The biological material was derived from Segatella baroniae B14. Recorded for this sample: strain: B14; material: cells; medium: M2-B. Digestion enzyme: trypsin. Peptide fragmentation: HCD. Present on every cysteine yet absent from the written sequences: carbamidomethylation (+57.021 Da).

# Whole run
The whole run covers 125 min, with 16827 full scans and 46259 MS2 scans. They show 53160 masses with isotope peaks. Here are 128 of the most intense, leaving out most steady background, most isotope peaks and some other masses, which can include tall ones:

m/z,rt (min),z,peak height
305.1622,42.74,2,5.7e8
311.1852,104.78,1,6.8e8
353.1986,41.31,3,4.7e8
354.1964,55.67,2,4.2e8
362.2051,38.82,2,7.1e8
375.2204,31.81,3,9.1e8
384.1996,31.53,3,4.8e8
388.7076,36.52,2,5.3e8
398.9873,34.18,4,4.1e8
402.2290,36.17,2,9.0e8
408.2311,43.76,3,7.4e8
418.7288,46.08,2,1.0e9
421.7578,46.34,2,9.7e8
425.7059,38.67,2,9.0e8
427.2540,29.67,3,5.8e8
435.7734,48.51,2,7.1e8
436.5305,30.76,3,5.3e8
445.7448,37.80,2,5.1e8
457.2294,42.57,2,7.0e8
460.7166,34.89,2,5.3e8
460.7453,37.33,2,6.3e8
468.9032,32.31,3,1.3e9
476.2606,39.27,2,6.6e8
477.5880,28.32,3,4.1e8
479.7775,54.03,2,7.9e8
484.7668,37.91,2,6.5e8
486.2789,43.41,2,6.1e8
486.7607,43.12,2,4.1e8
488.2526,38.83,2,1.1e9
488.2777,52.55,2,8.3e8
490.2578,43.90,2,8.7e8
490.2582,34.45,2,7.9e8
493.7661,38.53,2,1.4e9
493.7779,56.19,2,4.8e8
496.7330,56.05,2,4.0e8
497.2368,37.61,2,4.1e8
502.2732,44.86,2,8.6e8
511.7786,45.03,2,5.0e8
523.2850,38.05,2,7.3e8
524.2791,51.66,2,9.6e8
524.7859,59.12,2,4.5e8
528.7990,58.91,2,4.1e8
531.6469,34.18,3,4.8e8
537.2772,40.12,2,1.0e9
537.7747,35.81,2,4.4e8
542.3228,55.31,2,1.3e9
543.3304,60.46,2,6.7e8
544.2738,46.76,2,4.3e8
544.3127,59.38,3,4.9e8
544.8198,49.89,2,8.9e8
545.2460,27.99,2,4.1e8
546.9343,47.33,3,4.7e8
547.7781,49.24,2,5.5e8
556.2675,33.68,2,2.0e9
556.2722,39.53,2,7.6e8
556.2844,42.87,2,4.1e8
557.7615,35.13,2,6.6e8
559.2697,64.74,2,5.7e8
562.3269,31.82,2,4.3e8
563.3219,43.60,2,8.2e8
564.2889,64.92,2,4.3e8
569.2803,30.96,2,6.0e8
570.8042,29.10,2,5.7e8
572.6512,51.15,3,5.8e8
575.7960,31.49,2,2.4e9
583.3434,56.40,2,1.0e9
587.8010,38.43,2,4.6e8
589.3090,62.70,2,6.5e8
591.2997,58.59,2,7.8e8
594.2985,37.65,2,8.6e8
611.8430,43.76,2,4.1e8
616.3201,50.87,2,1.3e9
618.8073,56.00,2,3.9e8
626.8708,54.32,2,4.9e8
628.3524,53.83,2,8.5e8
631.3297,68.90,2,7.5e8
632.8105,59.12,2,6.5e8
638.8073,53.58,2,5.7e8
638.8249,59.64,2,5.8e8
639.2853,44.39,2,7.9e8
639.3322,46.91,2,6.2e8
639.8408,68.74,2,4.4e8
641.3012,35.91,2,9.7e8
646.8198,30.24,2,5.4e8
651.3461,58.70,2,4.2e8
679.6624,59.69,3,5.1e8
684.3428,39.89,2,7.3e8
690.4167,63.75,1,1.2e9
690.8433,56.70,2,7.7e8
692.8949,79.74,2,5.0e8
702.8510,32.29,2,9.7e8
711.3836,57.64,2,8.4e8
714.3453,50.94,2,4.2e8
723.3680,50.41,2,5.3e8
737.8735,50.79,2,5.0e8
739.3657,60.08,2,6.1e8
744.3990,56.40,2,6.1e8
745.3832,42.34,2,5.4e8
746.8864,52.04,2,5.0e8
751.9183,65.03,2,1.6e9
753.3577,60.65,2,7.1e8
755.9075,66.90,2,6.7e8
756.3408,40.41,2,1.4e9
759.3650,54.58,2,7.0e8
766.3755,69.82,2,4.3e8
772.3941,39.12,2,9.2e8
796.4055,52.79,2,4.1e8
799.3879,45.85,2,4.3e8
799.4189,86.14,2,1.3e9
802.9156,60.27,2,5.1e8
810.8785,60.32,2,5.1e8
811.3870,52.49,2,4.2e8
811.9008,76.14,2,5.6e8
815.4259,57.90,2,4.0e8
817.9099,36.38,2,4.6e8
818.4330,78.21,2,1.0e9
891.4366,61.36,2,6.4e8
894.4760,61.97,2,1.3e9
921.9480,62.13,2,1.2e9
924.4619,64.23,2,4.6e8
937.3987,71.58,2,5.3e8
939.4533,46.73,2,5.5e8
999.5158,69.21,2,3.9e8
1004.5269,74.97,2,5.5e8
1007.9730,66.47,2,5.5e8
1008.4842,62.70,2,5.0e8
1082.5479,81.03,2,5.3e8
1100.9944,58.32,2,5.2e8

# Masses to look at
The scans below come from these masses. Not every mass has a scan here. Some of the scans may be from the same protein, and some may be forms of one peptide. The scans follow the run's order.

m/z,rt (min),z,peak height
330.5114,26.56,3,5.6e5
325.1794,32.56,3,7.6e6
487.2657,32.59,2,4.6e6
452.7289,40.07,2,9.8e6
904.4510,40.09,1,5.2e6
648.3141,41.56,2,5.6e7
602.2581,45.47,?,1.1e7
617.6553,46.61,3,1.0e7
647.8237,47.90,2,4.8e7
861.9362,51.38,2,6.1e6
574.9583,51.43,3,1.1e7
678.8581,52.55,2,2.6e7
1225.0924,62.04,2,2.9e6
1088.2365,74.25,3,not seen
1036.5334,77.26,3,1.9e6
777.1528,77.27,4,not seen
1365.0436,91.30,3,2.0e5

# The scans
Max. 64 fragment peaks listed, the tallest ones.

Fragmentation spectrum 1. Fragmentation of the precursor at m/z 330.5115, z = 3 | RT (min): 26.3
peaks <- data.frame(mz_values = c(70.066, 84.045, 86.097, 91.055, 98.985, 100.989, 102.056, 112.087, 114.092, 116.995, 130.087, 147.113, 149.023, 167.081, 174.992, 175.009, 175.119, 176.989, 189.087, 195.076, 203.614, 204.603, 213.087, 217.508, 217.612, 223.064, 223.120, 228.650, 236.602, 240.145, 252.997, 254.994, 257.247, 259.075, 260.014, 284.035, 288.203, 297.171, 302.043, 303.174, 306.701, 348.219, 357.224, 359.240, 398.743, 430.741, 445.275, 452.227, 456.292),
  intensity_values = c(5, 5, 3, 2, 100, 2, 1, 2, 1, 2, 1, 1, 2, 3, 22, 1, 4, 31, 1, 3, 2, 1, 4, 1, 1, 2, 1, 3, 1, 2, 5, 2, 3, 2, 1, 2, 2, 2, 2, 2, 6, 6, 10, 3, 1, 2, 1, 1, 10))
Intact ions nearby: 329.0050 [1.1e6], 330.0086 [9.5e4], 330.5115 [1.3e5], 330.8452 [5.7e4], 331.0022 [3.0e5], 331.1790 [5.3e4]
What it could be:
1. EM[Oxidation]TRPALR: very high, 99%
Peak assignments: 70.066 immonium P, 84.045 immonium E-H2O, 86.097 immonium L/I, 102.056 a1, 112.087 immonium R-NH3, 175.119 y1, 213.087 b2-CH4SO, 228.650 y4++, 259.075 b2-H2O, 288.203 y2, 306.701 y5++, 348.219 y6-H2O++, 357.224 y6++, 359.240 y3, 398.743 y7-CH4SO++, 430.741 y7++, 456.292 y4

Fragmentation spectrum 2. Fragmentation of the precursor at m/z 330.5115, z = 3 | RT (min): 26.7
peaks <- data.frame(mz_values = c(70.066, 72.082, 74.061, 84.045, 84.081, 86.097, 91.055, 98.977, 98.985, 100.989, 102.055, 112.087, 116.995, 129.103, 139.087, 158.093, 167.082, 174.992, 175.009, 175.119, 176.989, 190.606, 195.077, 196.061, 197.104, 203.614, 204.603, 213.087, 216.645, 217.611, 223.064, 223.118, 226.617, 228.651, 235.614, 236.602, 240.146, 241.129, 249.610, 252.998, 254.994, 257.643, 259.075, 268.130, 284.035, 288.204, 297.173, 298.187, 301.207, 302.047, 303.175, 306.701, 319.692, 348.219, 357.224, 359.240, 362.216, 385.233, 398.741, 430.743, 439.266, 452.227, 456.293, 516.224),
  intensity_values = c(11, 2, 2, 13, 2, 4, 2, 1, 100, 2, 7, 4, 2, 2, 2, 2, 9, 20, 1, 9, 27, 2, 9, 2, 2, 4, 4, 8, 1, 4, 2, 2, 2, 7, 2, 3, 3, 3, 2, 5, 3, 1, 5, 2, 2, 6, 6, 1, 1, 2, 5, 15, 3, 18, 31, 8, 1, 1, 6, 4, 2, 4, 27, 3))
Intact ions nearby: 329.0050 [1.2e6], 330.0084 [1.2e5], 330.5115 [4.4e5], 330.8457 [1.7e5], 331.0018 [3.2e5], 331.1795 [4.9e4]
The same precursor as scan 1 and at about the same time. The peaks in common include scan 1's y1, y2, y3, y4, y4++, y5++, y6++ and y7++.
What it could be:
1. EM[Oxidation]TRPALR: very high, 99%
Peak assignments: 70.066 immonium P, 74.061 immonium T, 84.045 immonium E-H2O, 86.097 immonium L/I, 102.055 a1, 112.087 immonium R-NH3, 158.093 y1-NH3, 175.119 y1, 213.087 b2-CH4SO, 228.651 y4++, 259.075 b2-H2O, 288.204 y2, 298.187 y5-NH3++, 306.701 y5++, 348.219 y6-H2O++, 357.224 y6++, 359.240 y3, 398.741 y7-CH4SO++, 430.743 y7++, 439.266 y4-NH3, 456.293 y4, 516.224 b4-H2O

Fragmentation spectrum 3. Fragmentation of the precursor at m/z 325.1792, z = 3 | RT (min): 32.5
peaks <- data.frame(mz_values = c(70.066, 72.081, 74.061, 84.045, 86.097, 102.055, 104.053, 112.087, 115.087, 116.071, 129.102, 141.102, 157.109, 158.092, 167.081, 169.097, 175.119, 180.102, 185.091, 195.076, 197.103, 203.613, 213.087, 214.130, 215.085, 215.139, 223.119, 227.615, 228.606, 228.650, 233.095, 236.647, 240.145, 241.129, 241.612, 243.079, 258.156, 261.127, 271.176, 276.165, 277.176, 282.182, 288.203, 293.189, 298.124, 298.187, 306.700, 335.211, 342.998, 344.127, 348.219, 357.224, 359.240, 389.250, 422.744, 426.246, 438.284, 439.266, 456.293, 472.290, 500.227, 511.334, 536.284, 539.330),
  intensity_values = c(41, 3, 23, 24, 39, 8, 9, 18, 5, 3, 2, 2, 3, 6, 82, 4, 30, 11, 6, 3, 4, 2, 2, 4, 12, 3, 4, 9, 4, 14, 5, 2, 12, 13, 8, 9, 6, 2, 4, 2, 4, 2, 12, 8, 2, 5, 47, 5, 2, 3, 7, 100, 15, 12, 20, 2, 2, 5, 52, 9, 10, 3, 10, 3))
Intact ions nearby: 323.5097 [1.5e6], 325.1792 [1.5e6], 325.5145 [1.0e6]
Against scan 1, the neutral mass is about 16.00 Da lighter. The peaks in common include scan 1's y1, y2, y3, y4, y4++, y5++ and y6++. Shifted by that mass, divided by the ion's charge: that scan's y7++ to 422.744.
What it could be:
1. EMTRPALR: very high, 99%
Peak assignments: 70.066 immonium P, 74.061 immonium T, 84.045 immonium E-H2O, 86.097 immonium L/I, 102.055 a1, 104.053 immonium M, 112.087 immonium R-NH3, 141.102 internal-PA-CO, 157.109 y1-H2O, 158.092 y1-NH3, 169.097 internal-PA, 175.119 y1, 228.650 y4++, 233.095 a2, 240.145 internal-TR-H2O, 243.079 b2-H2O, 258.156 internal-TR, 271.176 y2-NH3, 282.182 internal-PAL, 288.203 y2, 298.187 y5-NH3++, 306.700 y5++, 344.127 b3-H2O, 348.219 y6-H2O++, 357.224 y6++, 359.240 y3, 422.744 y7++, 426.246 internal-TRPA, 438.284 y4-H2O, 439.266 y4-NH3, 456.293 y4, 500.227 b4-H2O

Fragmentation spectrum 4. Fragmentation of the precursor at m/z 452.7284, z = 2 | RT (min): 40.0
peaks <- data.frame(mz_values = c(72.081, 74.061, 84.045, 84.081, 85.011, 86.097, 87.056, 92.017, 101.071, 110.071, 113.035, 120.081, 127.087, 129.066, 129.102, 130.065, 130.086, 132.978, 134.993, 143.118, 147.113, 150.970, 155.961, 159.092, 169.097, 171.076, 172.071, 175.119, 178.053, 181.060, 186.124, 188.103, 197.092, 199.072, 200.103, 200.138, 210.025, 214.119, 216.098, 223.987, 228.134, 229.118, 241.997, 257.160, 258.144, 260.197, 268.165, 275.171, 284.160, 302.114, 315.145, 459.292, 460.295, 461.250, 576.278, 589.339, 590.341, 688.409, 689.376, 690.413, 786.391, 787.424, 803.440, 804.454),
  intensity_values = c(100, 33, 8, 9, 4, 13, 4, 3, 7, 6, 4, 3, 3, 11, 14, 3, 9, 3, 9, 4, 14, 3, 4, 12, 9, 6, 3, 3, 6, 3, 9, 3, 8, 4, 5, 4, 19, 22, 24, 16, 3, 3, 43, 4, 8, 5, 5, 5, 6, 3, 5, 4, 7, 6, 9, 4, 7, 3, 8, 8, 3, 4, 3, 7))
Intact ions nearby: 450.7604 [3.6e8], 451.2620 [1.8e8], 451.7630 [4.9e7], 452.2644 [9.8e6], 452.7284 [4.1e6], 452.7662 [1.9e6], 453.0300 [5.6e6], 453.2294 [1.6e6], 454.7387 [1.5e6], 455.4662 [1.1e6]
What it could be:
1. TNIDWQK: high, 90%
Peak assignments: 74.061 a1, 84.045 immonium Q-NH3, 84.081 immonium K-NH3, 86.097 immonium L/I, 87.056 immonium N, 101.071 immonium Q, 129.102 y1-H2O, 130.086 y1-NH3, 147.113 y1, 159.092 immonium W, 188.103 a2, 199.072 b2-NH3, 216.098 b2, 257.160 y2-H2O, 258.144 y2-NH3, 275.171 y2, 461.250 y3, 576.278 y4

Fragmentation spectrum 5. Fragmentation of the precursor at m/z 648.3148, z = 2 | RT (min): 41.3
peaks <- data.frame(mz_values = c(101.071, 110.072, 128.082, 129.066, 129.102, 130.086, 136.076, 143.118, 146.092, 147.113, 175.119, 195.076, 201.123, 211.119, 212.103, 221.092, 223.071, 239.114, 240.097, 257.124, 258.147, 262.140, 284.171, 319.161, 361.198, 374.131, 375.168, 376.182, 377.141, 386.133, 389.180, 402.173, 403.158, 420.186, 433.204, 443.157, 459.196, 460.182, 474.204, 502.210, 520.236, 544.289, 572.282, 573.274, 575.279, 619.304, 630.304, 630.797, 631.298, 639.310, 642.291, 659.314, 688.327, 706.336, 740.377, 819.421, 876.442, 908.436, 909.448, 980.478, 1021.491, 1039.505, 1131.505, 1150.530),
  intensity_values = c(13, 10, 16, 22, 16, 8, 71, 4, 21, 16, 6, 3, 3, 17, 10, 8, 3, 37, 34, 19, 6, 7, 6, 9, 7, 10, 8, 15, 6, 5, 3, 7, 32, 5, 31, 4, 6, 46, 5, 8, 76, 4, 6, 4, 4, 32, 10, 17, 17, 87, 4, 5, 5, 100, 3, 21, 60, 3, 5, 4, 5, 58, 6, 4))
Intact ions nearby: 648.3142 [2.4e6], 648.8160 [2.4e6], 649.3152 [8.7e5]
What it could be:
1. QQYGLSVSGGGDK: very high, 99%
Peak assignments: 101.071 a1, 129.102 y1-H2O, 130.086 y1-NH3, 136.076 immonium Y, 147.113 y1, 201.123 internal-LS, 221.092 internal-YG, 239.114 b2-H2O, 240.097 b2-NH3, 257.124 b2, 258.147 internal-GLS, 262.140 y2, 319.161 y3, 376.182 y4, 402.173 b3-H2O, 403.158 b3-NH3, 420.186 b3, 433.204 y5, 459.196 b4-H2O, 460.182 b4-NH3, 520.236 y6, 572.282 b5-H2O, 575.279 y12-H2O++, 619.304 y7, 639.310 parent-H2O++, 659.314 b6-H2O, 688.327 y8-H2O, 706.336 y8, 819.421 y9, 876.442 y10, 1021.491 y11-H2O, 1039.505 y11, 1131.505 b12-H2O, 1150.530 y12-NH3

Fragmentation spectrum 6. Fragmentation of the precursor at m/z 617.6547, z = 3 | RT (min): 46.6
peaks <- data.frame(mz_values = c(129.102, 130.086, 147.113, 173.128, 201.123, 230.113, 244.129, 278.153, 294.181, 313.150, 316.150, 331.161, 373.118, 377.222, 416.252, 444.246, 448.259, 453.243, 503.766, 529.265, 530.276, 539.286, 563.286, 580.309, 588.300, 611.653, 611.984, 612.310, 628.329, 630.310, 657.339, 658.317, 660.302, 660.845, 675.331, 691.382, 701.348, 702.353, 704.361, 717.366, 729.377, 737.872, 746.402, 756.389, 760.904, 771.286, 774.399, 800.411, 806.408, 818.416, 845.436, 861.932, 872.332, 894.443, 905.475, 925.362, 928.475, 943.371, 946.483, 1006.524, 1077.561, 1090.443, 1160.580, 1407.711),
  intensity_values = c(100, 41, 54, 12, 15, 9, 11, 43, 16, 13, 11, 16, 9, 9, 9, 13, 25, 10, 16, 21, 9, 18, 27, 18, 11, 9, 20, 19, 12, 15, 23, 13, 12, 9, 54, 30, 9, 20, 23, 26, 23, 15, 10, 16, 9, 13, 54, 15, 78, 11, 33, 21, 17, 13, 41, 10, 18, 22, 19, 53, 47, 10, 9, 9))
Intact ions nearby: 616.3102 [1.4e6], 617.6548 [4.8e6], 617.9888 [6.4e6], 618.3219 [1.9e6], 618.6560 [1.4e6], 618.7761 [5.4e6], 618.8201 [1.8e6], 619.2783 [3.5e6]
What it could be:
1. KSDISGSVATVDKDAVMK: very high, 99%
Peak assignments: 129.102 y1-H2O, 130.086 y1-NH3, 147.113 y1, 173.128 internal-IS-CO, 201.123 internal-IS, 244.129 internal-DK, 278.153 y2, 313.150 b3-H2O, 316.150 internal-SDI, 331.161 b3, 377.222 y3, 416.252 a4, 444.246 b4, 448.259 y4, 453.243 y8++, 503.766 y9++, 530.276 y10-H2O++, 539.286 y10++, 563.286 y5, 580.309 y11-NH3++, 588.300 b6, 611.653 parent-H2O+++, 611.984 parent-NH3+++, 660.845 y13++, 675.331 b7, 691.382 y6, 702.353 b14++, 704.361 y14++, 737.872 b15++, 746.402 a8, 756.389 b8-H2O, 760.904 y15++, 774.399 b8, 806.408 y7, 818.416 y16++, 845.436 b9, 861.932 y17++, 905.475 y8, 928.475 b10-H2O, 946.483 b10, 1006.524 y9, 1077.561 y10, 1160.580 b12, 1407.711 y14

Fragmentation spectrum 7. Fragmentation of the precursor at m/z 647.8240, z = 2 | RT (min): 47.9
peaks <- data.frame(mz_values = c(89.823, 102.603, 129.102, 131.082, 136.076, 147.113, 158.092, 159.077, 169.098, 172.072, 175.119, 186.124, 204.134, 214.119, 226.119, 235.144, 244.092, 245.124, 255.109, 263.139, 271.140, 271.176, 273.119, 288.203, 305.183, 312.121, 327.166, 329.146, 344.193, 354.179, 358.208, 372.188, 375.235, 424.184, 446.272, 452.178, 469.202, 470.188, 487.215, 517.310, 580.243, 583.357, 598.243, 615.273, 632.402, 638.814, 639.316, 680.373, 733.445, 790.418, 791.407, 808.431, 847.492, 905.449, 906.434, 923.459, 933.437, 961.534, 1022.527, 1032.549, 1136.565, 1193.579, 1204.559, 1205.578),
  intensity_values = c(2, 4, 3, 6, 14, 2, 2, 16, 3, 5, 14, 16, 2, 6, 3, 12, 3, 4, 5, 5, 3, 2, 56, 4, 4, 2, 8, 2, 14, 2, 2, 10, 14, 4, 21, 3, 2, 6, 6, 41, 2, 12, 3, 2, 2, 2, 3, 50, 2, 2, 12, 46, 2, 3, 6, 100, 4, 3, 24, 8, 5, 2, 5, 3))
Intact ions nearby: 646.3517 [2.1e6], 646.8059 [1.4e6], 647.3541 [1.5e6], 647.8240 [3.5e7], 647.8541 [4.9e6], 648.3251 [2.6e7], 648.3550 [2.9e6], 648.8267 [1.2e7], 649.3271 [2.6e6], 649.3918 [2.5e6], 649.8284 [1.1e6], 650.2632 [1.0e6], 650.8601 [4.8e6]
What it could be:
1. TGNVDQYAASIR: very high, 99%
Peak assignments: 131.082 a2, 136.076 immonium Y, 158.092 y1-NH3, 159.077 b2, 172.072 internal-GN, 175.119 y1, 186.124 internal-NV-CO, 214.119 internal-NV, 244.092 internal-DQ, 245.124 a3, 255.109 b3-H2O, 271.140 internal-GNV, 271.176 y2-NH3, 273.119 b3, 288.203 y2, 329.146 internal-NVD, 344.193 a4, 354.179 b4-H2O, 358.208 y3-NH3, 372.188 b4, 375.235 y3, 446.272 y4, 469.202 b5-H2O, 470.188 b5-NH3, 487.215 b5, 517.310 y5, 598.243 b6-NH3, 615.273 b6, 638.814 parent-H2O++, 639.316 parent-NH3++, 680.373 y6, 790.418 y7-H2O, 791.407 y7-NH3, 808.431 y7, 905.449 y8-H2O, 906.434 y8-NH3, 923.459 y8, 1022.527 y9, 1136.565 y10
Probable co-eluting peptide: VYANNTITITGK (2+, m/z 647.85): 147.113 y1, 204.134 y2, 263.139 b2, 305.183 y3, 632.402 y6, 733.445 y7, 847.492 y8, 961.534 y9

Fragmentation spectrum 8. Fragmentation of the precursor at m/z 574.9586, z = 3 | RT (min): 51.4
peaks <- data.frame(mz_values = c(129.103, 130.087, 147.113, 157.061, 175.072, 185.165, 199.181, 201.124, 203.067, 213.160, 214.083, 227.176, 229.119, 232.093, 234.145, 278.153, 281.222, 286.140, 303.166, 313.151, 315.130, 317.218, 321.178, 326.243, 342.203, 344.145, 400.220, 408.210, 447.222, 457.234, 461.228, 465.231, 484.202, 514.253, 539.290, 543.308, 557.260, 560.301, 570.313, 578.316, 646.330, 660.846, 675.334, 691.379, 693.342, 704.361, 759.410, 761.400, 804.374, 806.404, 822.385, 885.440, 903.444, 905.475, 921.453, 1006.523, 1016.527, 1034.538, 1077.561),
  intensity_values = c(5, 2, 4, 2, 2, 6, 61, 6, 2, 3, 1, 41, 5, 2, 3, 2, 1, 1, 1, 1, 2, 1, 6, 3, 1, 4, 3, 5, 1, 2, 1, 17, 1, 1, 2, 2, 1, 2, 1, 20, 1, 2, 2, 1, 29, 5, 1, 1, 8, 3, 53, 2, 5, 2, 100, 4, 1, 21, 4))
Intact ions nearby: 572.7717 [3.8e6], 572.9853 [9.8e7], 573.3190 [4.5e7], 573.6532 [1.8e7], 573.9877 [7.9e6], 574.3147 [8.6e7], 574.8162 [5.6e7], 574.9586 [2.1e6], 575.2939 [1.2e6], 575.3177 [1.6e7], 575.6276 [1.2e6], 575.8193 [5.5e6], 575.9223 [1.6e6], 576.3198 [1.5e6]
Compared with scan 6, this peptide measures about 128.09 Da lighter. The peaks in common include that scan's y6, y7, y8, y9, y10, y10++, y13++ and y14++. Shifted by that mass: that scan's b3 to 203.067 (b2 here).
What it could be:
1. SDISGSVATVDKDAVMK: high, 90%
Peak assignments: 129.103 y1-H2O, 130.087 y1-NH3, 147.113 y1, 175.072 a2, 203.067 b2, 278.153 y2, 539.290 y10++, 660.846 y13++, 691.379 y6, 704.361 y14++, 806.404 y7, 905.475 y8, 1006.523 y9, 1077.561 y10
Probable co-eluting peptide: ILVEDLGSSSK (2+, m/z 574.31): 227.176 b2, 234.145 y2, 321.178 y3, 326.243 b3, 408.210 y4, 465.231 y5, 570.313 b5, 578.316 y6, 693.342 y7, 822.385 y8, 921.453 y9, 1034.538 y10

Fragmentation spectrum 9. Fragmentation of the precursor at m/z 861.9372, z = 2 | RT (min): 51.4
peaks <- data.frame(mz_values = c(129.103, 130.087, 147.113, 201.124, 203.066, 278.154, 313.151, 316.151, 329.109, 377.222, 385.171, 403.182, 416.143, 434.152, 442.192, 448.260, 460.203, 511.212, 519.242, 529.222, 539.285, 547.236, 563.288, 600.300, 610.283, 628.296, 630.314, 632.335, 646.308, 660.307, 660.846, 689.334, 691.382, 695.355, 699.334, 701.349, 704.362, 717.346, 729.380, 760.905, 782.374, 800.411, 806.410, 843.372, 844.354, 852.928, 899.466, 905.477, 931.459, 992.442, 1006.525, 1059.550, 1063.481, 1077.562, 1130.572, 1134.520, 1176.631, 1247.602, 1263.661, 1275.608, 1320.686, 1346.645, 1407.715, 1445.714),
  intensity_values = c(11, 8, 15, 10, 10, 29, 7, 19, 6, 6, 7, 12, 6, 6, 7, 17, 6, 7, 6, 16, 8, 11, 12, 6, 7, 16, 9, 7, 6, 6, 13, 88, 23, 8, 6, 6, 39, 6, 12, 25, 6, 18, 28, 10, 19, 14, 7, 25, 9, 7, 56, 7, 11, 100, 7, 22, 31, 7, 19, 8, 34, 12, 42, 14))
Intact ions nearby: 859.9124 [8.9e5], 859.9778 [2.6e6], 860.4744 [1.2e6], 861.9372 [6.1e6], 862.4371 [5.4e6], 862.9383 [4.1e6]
Same neutral mass as scan 8, in a different charge state and at about the same time. The peaks in common include that scan's y6, y7, y8, y9, y10, y10++, y13++ and y14++.
What it could be:
1. SDISGSVATVDKDAVMK: high, 90%
Peak assignments: 129.103 y1-H2O, 130.087 y1-NH3, 147.113 y1, 201.124 internal-IS, 203.066 b2, 278.154 y2, 316.151 b3, 377.222 y3, 385.171 b4-H2O, 403.182 b4, 442.192 b5-H2O, 448.260 y4, 460.203 b5, 519.242 a6, 529.222 b6-H2O, 539.285 y10++, 547.236 b6, 563.288 y5, 628.296 b7-H2O, 632.335 y12++, 646.308 b7, 660.846 y13++, 691.382 y6, 695.355 y14-H2O++, 699.334 b8-H2O, 704.362 y14++, 717.346 b8, 760.905 y15++, 806.410 y7, 852.928 parent-H2O++, 905.477 y8, 1006.525 y9, 1059.550 y10-H2O, 1077.562 y10, 1176.631 y11, 1263.661 y12, 1275.608 b13, 1320.686 y13, 1346.645 b14, 1407.715 y14, 1445.714 b15
Probable co-eluting peptide: ASTDTIAANEDNTPFR (2+, m/z 861.90): 992.442 y8, 1063.481 y9, 1134.520 y10, 1247.602 y11

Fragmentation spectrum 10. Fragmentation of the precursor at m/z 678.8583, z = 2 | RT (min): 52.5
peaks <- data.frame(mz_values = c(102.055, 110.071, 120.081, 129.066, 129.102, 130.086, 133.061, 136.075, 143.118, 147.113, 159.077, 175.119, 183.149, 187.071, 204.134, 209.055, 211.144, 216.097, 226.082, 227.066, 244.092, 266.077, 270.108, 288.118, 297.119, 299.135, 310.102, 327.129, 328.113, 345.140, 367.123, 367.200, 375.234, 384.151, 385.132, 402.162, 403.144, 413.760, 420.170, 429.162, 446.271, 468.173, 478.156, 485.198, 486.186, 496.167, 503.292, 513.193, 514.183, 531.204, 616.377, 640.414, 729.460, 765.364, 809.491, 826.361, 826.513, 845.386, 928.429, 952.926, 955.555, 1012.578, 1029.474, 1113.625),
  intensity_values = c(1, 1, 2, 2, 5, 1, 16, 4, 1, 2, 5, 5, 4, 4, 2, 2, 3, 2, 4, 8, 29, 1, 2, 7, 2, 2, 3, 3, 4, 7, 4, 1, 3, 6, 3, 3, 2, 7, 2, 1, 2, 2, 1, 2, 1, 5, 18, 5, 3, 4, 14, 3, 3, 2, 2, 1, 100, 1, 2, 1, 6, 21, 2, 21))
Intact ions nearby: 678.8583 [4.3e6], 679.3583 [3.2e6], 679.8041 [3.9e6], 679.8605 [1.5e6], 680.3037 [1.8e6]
What it could be:
1. DQTGEPIIGATVR: very high, 99%
Peak assignments: 102.055 immonium E, 129.066 internal-GA, 159.077 internal-TG, 175.119 y1, 183.149 internal-PI-CO, 187.071 internal-GE, 211.144 internal-PI, 216.097 a2, 226.082 b2-H2O, 227.066 b2-NH3, 244.092 b2, 270.108 internal-TGE-H2O, 288.118 internal-TGE, 327.129 b3-H2O, 328.113 b3-NH3, 345.140 b3, 375.234 y3, 384.151 b4-H2O, 385.132 b4-NH3, 402.162 b4, 413.760 y8++, 446.271 y4, 503.292 y5, 513.193 b5-H2O, 514.183 b5-NH3, 531.204 b5, 616.377 y6, 729.460 y7, 809.491 y8-NH3, 826.513 y8, 955.555 y9, 1012.578 y10, 1113.625 y11

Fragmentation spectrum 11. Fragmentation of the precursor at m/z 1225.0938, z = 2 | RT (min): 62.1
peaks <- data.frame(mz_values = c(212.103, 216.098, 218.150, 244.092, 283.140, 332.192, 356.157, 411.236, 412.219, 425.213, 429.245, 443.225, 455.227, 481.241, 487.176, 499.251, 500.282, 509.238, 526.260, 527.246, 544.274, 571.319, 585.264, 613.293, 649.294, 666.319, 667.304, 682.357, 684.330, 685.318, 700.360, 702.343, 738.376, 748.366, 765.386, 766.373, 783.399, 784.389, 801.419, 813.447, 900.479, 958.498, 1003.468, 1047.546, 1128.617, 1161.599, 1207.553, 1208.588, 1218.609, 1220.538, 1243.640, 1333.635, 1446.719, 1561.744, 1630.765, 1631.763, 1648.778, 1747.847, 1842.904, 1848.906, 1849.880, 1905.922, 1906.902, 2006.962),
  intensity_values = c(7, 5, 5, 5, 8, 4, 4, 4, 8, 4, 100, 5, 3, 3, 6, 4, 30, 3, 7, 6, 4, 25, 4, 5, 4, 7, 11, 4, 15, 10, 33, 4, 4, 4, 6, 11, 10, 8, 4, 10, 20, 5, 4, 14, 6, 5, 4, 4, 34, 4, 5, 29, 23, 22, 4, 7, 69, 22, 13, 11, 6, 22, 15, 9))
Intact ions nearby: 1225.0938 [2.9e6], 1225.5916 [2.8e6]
What it could be:
1. VAGTNTGTVSDLDGNFSIEAAPNAK: very high, 99%
Peak assignments: 212.103 internal-PN, 216.098 internal-TN, 218.150 y2, 283.140 internal-APN, 332.192 y3, 411.236 y4-H2O, 412.219 y4-NH3, 425.213 b5-H2O, 429.245 y4, 443.225 b5, 500.282 y5, 526.260 b6-H2O, 527.246 b6-NH3, 544.274 b6, 571.319 y6, 682.357 y7-H2O, 684.330 b8-H2O, 685.318 b8-NH3, 700.360 y7, 702.343 b8, 783.399 b9-H2O, 784.389 b9-NH3, 813.447 y8, 900.479 y9, 1003.468 b11, 1047.546 y10, 1161.599 y11, 1218.609 y12, 1333.635 y13, 1446.719 y14, 1561.744 y15, 1630.765 y16-H2O, 1631.763 y16-NH3, 1648.778 y16, 1747.847 y17, 1848.906 y18, 1905.922 y19, 2006.962 y20

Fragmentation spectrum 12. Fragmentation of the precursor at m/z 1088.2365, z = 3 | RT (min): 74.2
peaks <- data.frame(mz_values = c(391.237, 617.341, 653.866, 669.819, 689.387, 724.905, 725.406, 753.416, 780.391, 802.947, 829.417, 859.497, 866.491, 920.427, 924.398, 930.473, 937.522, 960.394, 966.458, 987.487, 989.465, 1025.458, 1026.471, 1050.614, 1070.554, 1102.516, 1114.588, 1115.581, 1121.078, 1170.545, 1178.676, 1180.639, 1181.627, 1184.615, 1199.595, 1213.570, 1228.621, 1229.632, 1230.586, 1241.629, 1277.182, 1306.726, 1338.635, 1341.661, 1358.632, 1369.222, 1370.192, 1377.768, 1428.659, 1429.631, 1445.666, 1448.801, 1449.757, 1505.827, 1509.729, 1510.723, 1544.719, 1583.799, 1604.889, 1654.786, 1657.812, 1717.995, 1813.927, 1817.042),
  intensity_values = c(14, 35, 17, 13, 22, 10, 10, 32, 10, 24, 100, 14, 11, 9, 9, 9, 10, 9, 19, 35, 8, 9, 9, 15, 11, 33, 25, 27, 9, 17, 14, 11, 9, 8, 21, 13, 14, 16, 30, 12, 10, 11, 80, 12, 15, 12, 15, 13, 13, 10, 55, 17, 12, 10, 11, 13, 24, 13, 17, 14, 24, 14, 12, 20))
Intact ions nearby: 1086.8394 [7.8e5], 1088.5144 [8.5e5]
What it could be:
1. RVPTNIGQALQGAAAGVLVSQQDGTPDGNSAIR isolated at M+1: very high, 99%
Peak assignments: 617.341 y6, 653.866 b13++, 689.387 b14++, 724.905 b15++, 725.406 b15++ iso1, 753.416 b16++, 802.947 b17++, 829.417 y8, 859.497 b18++, 866.491 b8, 930.473 y9, 937.522 b9, 987.487 y10, 1050.614 b10, 1102.516 y11, 1178.676 b11, 1230.586 y12, 1306.726 b13, 1358.632 y13, 1377.768 b14, 1428.659 y14-NH3, 1445.666 y14, 1448.801 b15, 1505.827 b16, 1544.719 y15, 1604.889 b17, 1657.812 y16, 1717.995 b18, 1813.927 y18, 1817.042 b19

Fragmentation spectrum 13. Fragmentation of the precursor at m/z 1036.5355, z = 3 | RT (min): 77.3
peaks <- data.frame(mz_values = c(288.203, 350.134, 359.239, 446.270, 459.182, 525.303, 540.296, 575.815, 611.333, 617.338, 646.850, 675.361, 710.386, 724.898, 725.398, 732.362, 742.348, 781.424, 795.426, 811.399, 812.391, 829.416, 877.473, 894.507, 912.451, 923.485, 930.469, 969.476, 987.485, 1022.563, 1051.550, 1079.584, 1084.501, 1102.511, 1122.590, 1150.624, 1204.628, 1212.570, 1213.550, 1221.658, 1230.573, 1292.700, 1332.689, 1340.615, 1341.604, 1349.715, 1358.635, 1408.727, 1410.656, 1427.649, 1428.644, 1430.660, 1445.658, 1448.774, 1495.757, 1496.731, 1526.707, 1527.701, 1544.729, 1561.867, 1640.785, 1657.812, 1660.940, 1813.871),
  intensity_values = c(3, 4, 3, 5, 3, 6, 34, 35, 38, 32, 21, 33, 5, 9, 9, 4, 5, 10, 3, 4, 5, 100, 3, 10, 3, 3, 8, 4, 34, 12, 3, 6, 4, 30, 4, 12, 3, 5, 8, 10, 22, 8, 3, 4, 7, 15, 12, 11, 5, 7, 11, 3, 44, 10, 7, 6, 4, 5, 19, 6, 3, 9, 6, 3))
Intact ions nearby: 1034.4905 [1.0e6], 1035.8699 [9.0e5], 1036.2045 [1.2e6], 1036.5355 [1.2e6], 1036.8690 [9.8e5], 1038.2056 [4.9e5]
What it could be:
1. VPTNIGQALQGAAAGVLVSQQDGTPDGNSAIR isolated at M+2: very high, 99%
Peak assignments: 288.203 y2, 359.239 y3, 446.270 y4, 459.182 internal-SQQD, 525.303 b5, 617.338 y6, 710.386 b7, 732.362 y7, 781.424 b8, 811.399 y8-H2O, 812.391 y8-NH3, 829.416 y8, 877.473 b9-NH3, 894.507 b9, 912.451 y9-H2O, 930.469 y9, 969.476 y10-H2O, 987.485 y10, 1022.563 b10, 1079.584 b11, 1084.501 y11-H2O, 1102.511 y11, 1150.624 b12, 1204.628 b13-NH3, 1212.570 y12-H2O, 1213.550 y12-NH3, 1221.658 b13, 1230.573 y12, 1292.700 b14, 1332.689 b15-NH3, 1340.615 y13-H2O, 1341.604 y13-NH3, 1349.715 b15, 1358.635 y13, 1427.649 y14-H2O, 1428.644 y14-NH3, 1445.658 y14, 1448.774 b16, 1526.707 y15-H2O, 1527.701 y15-NH3, 1544.729 y15, 1561.867 b17, 1640.785 y16-NH3, 1657.812 y16, 1660.940 b18

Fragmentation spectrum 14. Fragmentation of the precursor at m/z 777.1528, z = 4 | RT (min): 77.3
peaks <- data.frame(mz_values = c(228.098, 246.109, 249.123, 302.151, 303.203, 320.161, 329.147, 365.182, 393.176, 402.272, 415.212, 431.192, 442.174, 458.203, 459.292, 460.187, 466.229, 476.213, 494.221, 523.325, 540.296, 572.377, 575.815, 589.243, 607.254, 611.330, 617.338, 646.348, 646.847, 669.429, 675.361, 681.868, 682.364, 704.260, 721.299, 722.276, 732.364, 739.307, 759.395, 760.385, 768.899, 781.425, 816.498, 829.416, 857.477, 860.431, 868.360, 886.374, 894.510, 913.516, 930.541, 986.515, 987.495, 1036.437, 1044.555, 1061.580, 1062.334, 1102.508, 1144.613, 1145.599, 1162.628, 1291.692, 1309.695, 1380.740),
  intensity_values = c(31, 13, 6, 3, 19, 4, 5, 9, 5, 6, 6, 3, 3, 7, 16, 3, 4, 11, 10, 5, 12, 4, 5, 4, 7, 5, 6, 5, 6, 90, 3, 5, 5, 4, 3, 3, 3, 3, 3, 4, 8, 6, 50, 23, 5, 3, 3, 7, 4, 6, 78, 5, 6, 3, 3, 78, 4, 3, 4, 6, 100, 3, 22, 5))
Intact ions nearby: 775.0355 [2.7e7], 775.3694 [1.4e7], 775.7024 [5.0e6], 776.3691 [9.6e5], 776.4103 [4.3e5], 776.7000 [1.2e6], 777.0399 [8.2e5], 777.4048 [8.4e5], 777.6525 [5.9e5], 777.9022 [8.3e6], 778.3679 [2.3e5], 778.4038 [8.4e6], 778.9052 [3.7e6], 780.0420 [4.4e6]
What it could be:
1. VPTNIGQALQGAAAGVLVSQQDGTPDGNSAIR: low, 60%
Peak assignments: 415.212 y8++, 617.338 y6, 732.364 y7, 781.425 b8, 829.416 y8, 894.510 b9, 987.495 y10, 1061.580 b11-H2O, 1102.508 y11
Probable co-eluting peptide: SSAFTMNFPLGVGVK (2+, m/z 777.90): 246.109 b3, 303.203 y3, 393.176 b4, 402.272 y4, 459.292 y5, 494.221 b5, 572.377 y6, 669.429 y7, 739.307 b7, 816.498 y8, 886.374 b8, 930.541 y9, 1162.628 y11, 1309.695 y12, 1380.740 y13

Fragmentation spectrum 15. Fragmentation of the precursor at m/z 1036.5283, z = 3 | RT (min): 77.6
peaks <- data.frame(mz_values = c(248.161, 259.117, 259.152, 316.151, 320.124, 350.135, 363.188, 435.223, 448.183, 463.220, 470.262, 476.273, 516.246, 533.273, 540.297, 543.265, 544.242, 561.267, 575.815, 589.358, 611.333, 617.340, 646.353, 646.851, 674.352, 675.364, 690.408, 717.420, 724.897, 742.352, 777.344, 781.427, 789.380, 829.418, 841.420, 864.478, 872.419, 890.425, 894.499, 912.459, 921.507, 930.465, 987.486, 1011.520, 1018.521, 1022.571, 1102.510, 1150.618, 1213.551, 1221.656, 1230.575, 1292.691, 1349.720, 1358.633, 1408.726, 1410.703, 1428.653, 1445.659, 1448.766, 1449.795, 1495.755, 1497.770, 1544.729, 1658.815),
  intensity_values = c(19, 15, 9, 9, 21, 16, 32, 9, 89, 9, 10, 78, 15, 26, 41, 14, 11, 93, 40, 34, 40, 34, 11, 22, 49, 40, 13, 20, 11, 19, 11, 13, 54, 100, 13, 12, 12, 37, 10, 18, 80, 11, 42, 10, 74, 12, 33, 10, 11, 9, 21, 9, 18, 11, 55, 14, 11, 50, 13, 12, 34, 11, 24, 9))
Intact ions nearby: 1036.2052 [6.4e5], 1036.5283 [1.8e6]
What it could be:
1. VPTNIGQALQGAAAGVLVSQQDGTPDGNSAIR isolated at M+2: high, 85%
Peak assignments: 617.340 y6, 781.427 b8, 829.418 y8, 894.499 b9, 912.459 y9-H2O, 930.465 y9, 987.486 y10, 1022.571 b10, 1102.510 y11, 1150.618 b12, 1213.551 y12-NH3, 1221.656 b13, 1230.575 y12, 1292.691 b14, 1349.720 b15, 1358.633 y13, 1428.653 y14-NH3, 1445.659 y14, 1448.766 b16, 1544.729 y15

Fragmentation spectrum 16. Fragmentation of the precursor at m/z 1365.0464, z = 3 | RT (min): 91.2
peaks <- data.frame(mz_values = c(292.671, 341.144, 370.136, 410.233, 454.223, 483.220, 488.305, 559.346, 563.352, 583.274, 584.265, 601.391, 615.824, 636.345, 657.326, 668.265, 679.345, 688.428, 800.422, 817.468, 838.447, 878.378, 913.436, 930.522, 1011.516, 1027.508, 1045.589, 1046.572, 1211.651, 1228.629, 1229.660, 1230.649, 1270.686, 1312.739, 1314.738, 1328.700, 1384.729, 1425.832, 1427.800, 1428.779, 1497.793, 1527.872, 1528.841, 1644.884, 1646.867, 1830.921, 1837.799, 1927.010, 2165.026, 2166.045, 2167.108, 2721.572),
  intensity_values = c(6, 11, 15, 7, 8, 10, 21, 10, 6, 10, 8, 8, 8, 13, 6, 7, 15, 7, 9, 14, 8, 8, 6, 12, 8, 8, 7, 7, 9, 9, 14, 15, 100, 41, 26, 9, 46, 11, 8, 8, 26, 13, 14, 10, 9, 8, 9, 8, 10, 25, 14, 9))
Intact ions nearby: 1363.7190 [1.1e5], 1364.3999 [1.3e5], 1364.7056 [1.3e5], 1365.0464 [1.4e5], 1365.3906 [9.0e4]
What it could be:
1. GVGTINGVASPLYVVDGVQVGYDANFLNPQDIESIEVLK isolated at M+3: low, 50%
2. GVGTINGVASPLYVVDGVQVGYDAN[Deamidated]FLNPQDIESIEVLK isolated at M+2: very low, 35%
Peak assignments for the leading candidate: 341.144 internal-PQD, 410.233 b5-H2O, 488.305 y4, 583.274 internal-PQDIE, 601.391 y5, 688.428 y6, 817.468 y7, 838.447 b10-H2O, 1045.589 y9, 1211.651 b13-H2O, 1229.660 b13, 1270.686 y11, 1328.700 b14, 1384.729 y12, 1427.800 b15, 1497.793 y13, 1644.884 y14, 1927.010 y17-H2O

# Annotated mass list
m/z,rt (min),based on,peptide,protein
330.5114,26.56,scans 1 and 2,EM[Oxidation]TRPALR,"TonB-dependent receptor, plug (D8DVB1)"
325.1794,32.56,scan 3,EMTRPALR,"TonB-dependent receptor, plug (D8DVB1)"
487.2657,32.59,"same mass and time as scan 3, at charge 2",EMTRPALR,"TonB-dependent receptor, plug (D8DVB1)"
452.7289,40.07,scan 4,TNIDWQK,"TonB-dependent receptor, plug (D8DVB1)"
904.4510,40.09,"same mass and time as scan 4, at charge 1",TNIDWQK,"TonB-dependent receptor, plug (D8DVB1)"
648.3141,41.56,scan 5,QQYGLSVSGGGDK,"TonB-dependent receptor, plug (D8DVB1)"
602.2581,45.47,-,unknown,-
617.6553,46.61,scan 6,KSDISGSVATVDKDAVMK,"TonB-dependent receptor, plug (D8DVB1)"
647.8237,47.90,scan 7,TGNVDQYAASIR,"TonB-dependent receptor, plug (D8DVB1)"
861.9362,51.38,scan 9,SDISGSVATVDKDAVMK,"TonB-dependent receptor, plug (D8DVB1)"
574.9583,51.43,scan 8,SDISGSVATVDKDAVMK,"TonB-dependent receptor, plug (D8DVB1)"
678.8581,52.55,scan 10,DQTGEPIIGATVR,"TonB-dependent receptor, plug (D8DVB1)"
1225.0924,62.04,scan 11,VAGTNTGTVSDLDGNFSIEAAPNAK,"TonB-dependent receptor, plug (D8DVB1)"
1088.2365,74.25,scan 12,RVPTNIGQALQGAAAGVLVSQQDGTPDGNSAIR isolated at M+1,"TonB-dependent receptor, plug (D8DVB1)"
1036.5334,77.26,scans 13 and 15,VPTNIGQALQGAAAGVLVSQQDGTPDGNSAIR isolated at M+2,"TonB-dependent receptor, plug (D8DVB1)"
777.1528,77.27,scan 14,VPTNIGQALQGAAAGVLVSQQDGTPDGNSAIR (uncertain),"TonB-dependent receptor, plug (D8DVB1), if the peptide is right"
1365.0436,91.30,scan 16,GVGTINGVASPLYVVDGVQVGYDANFLNPQDIESIEVLK isolated at M+3 (uncertain),"TonB-dependent receptor, plug (D8DVB1)"

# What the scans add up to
- Scans 1, 2, 3, 4, 5, 6, 7, 8, 9, 10, 11, 12, 13, 15 and 16: 11 peptides of TonB-dependent receptor, plug (PBR_0911, D8DVB1, Segatella baroniae). These scans cover residues 36-73, 118-168, 171-209, 257-268 and 292-319 of its 1087 residues. Scan 14 may belong here too.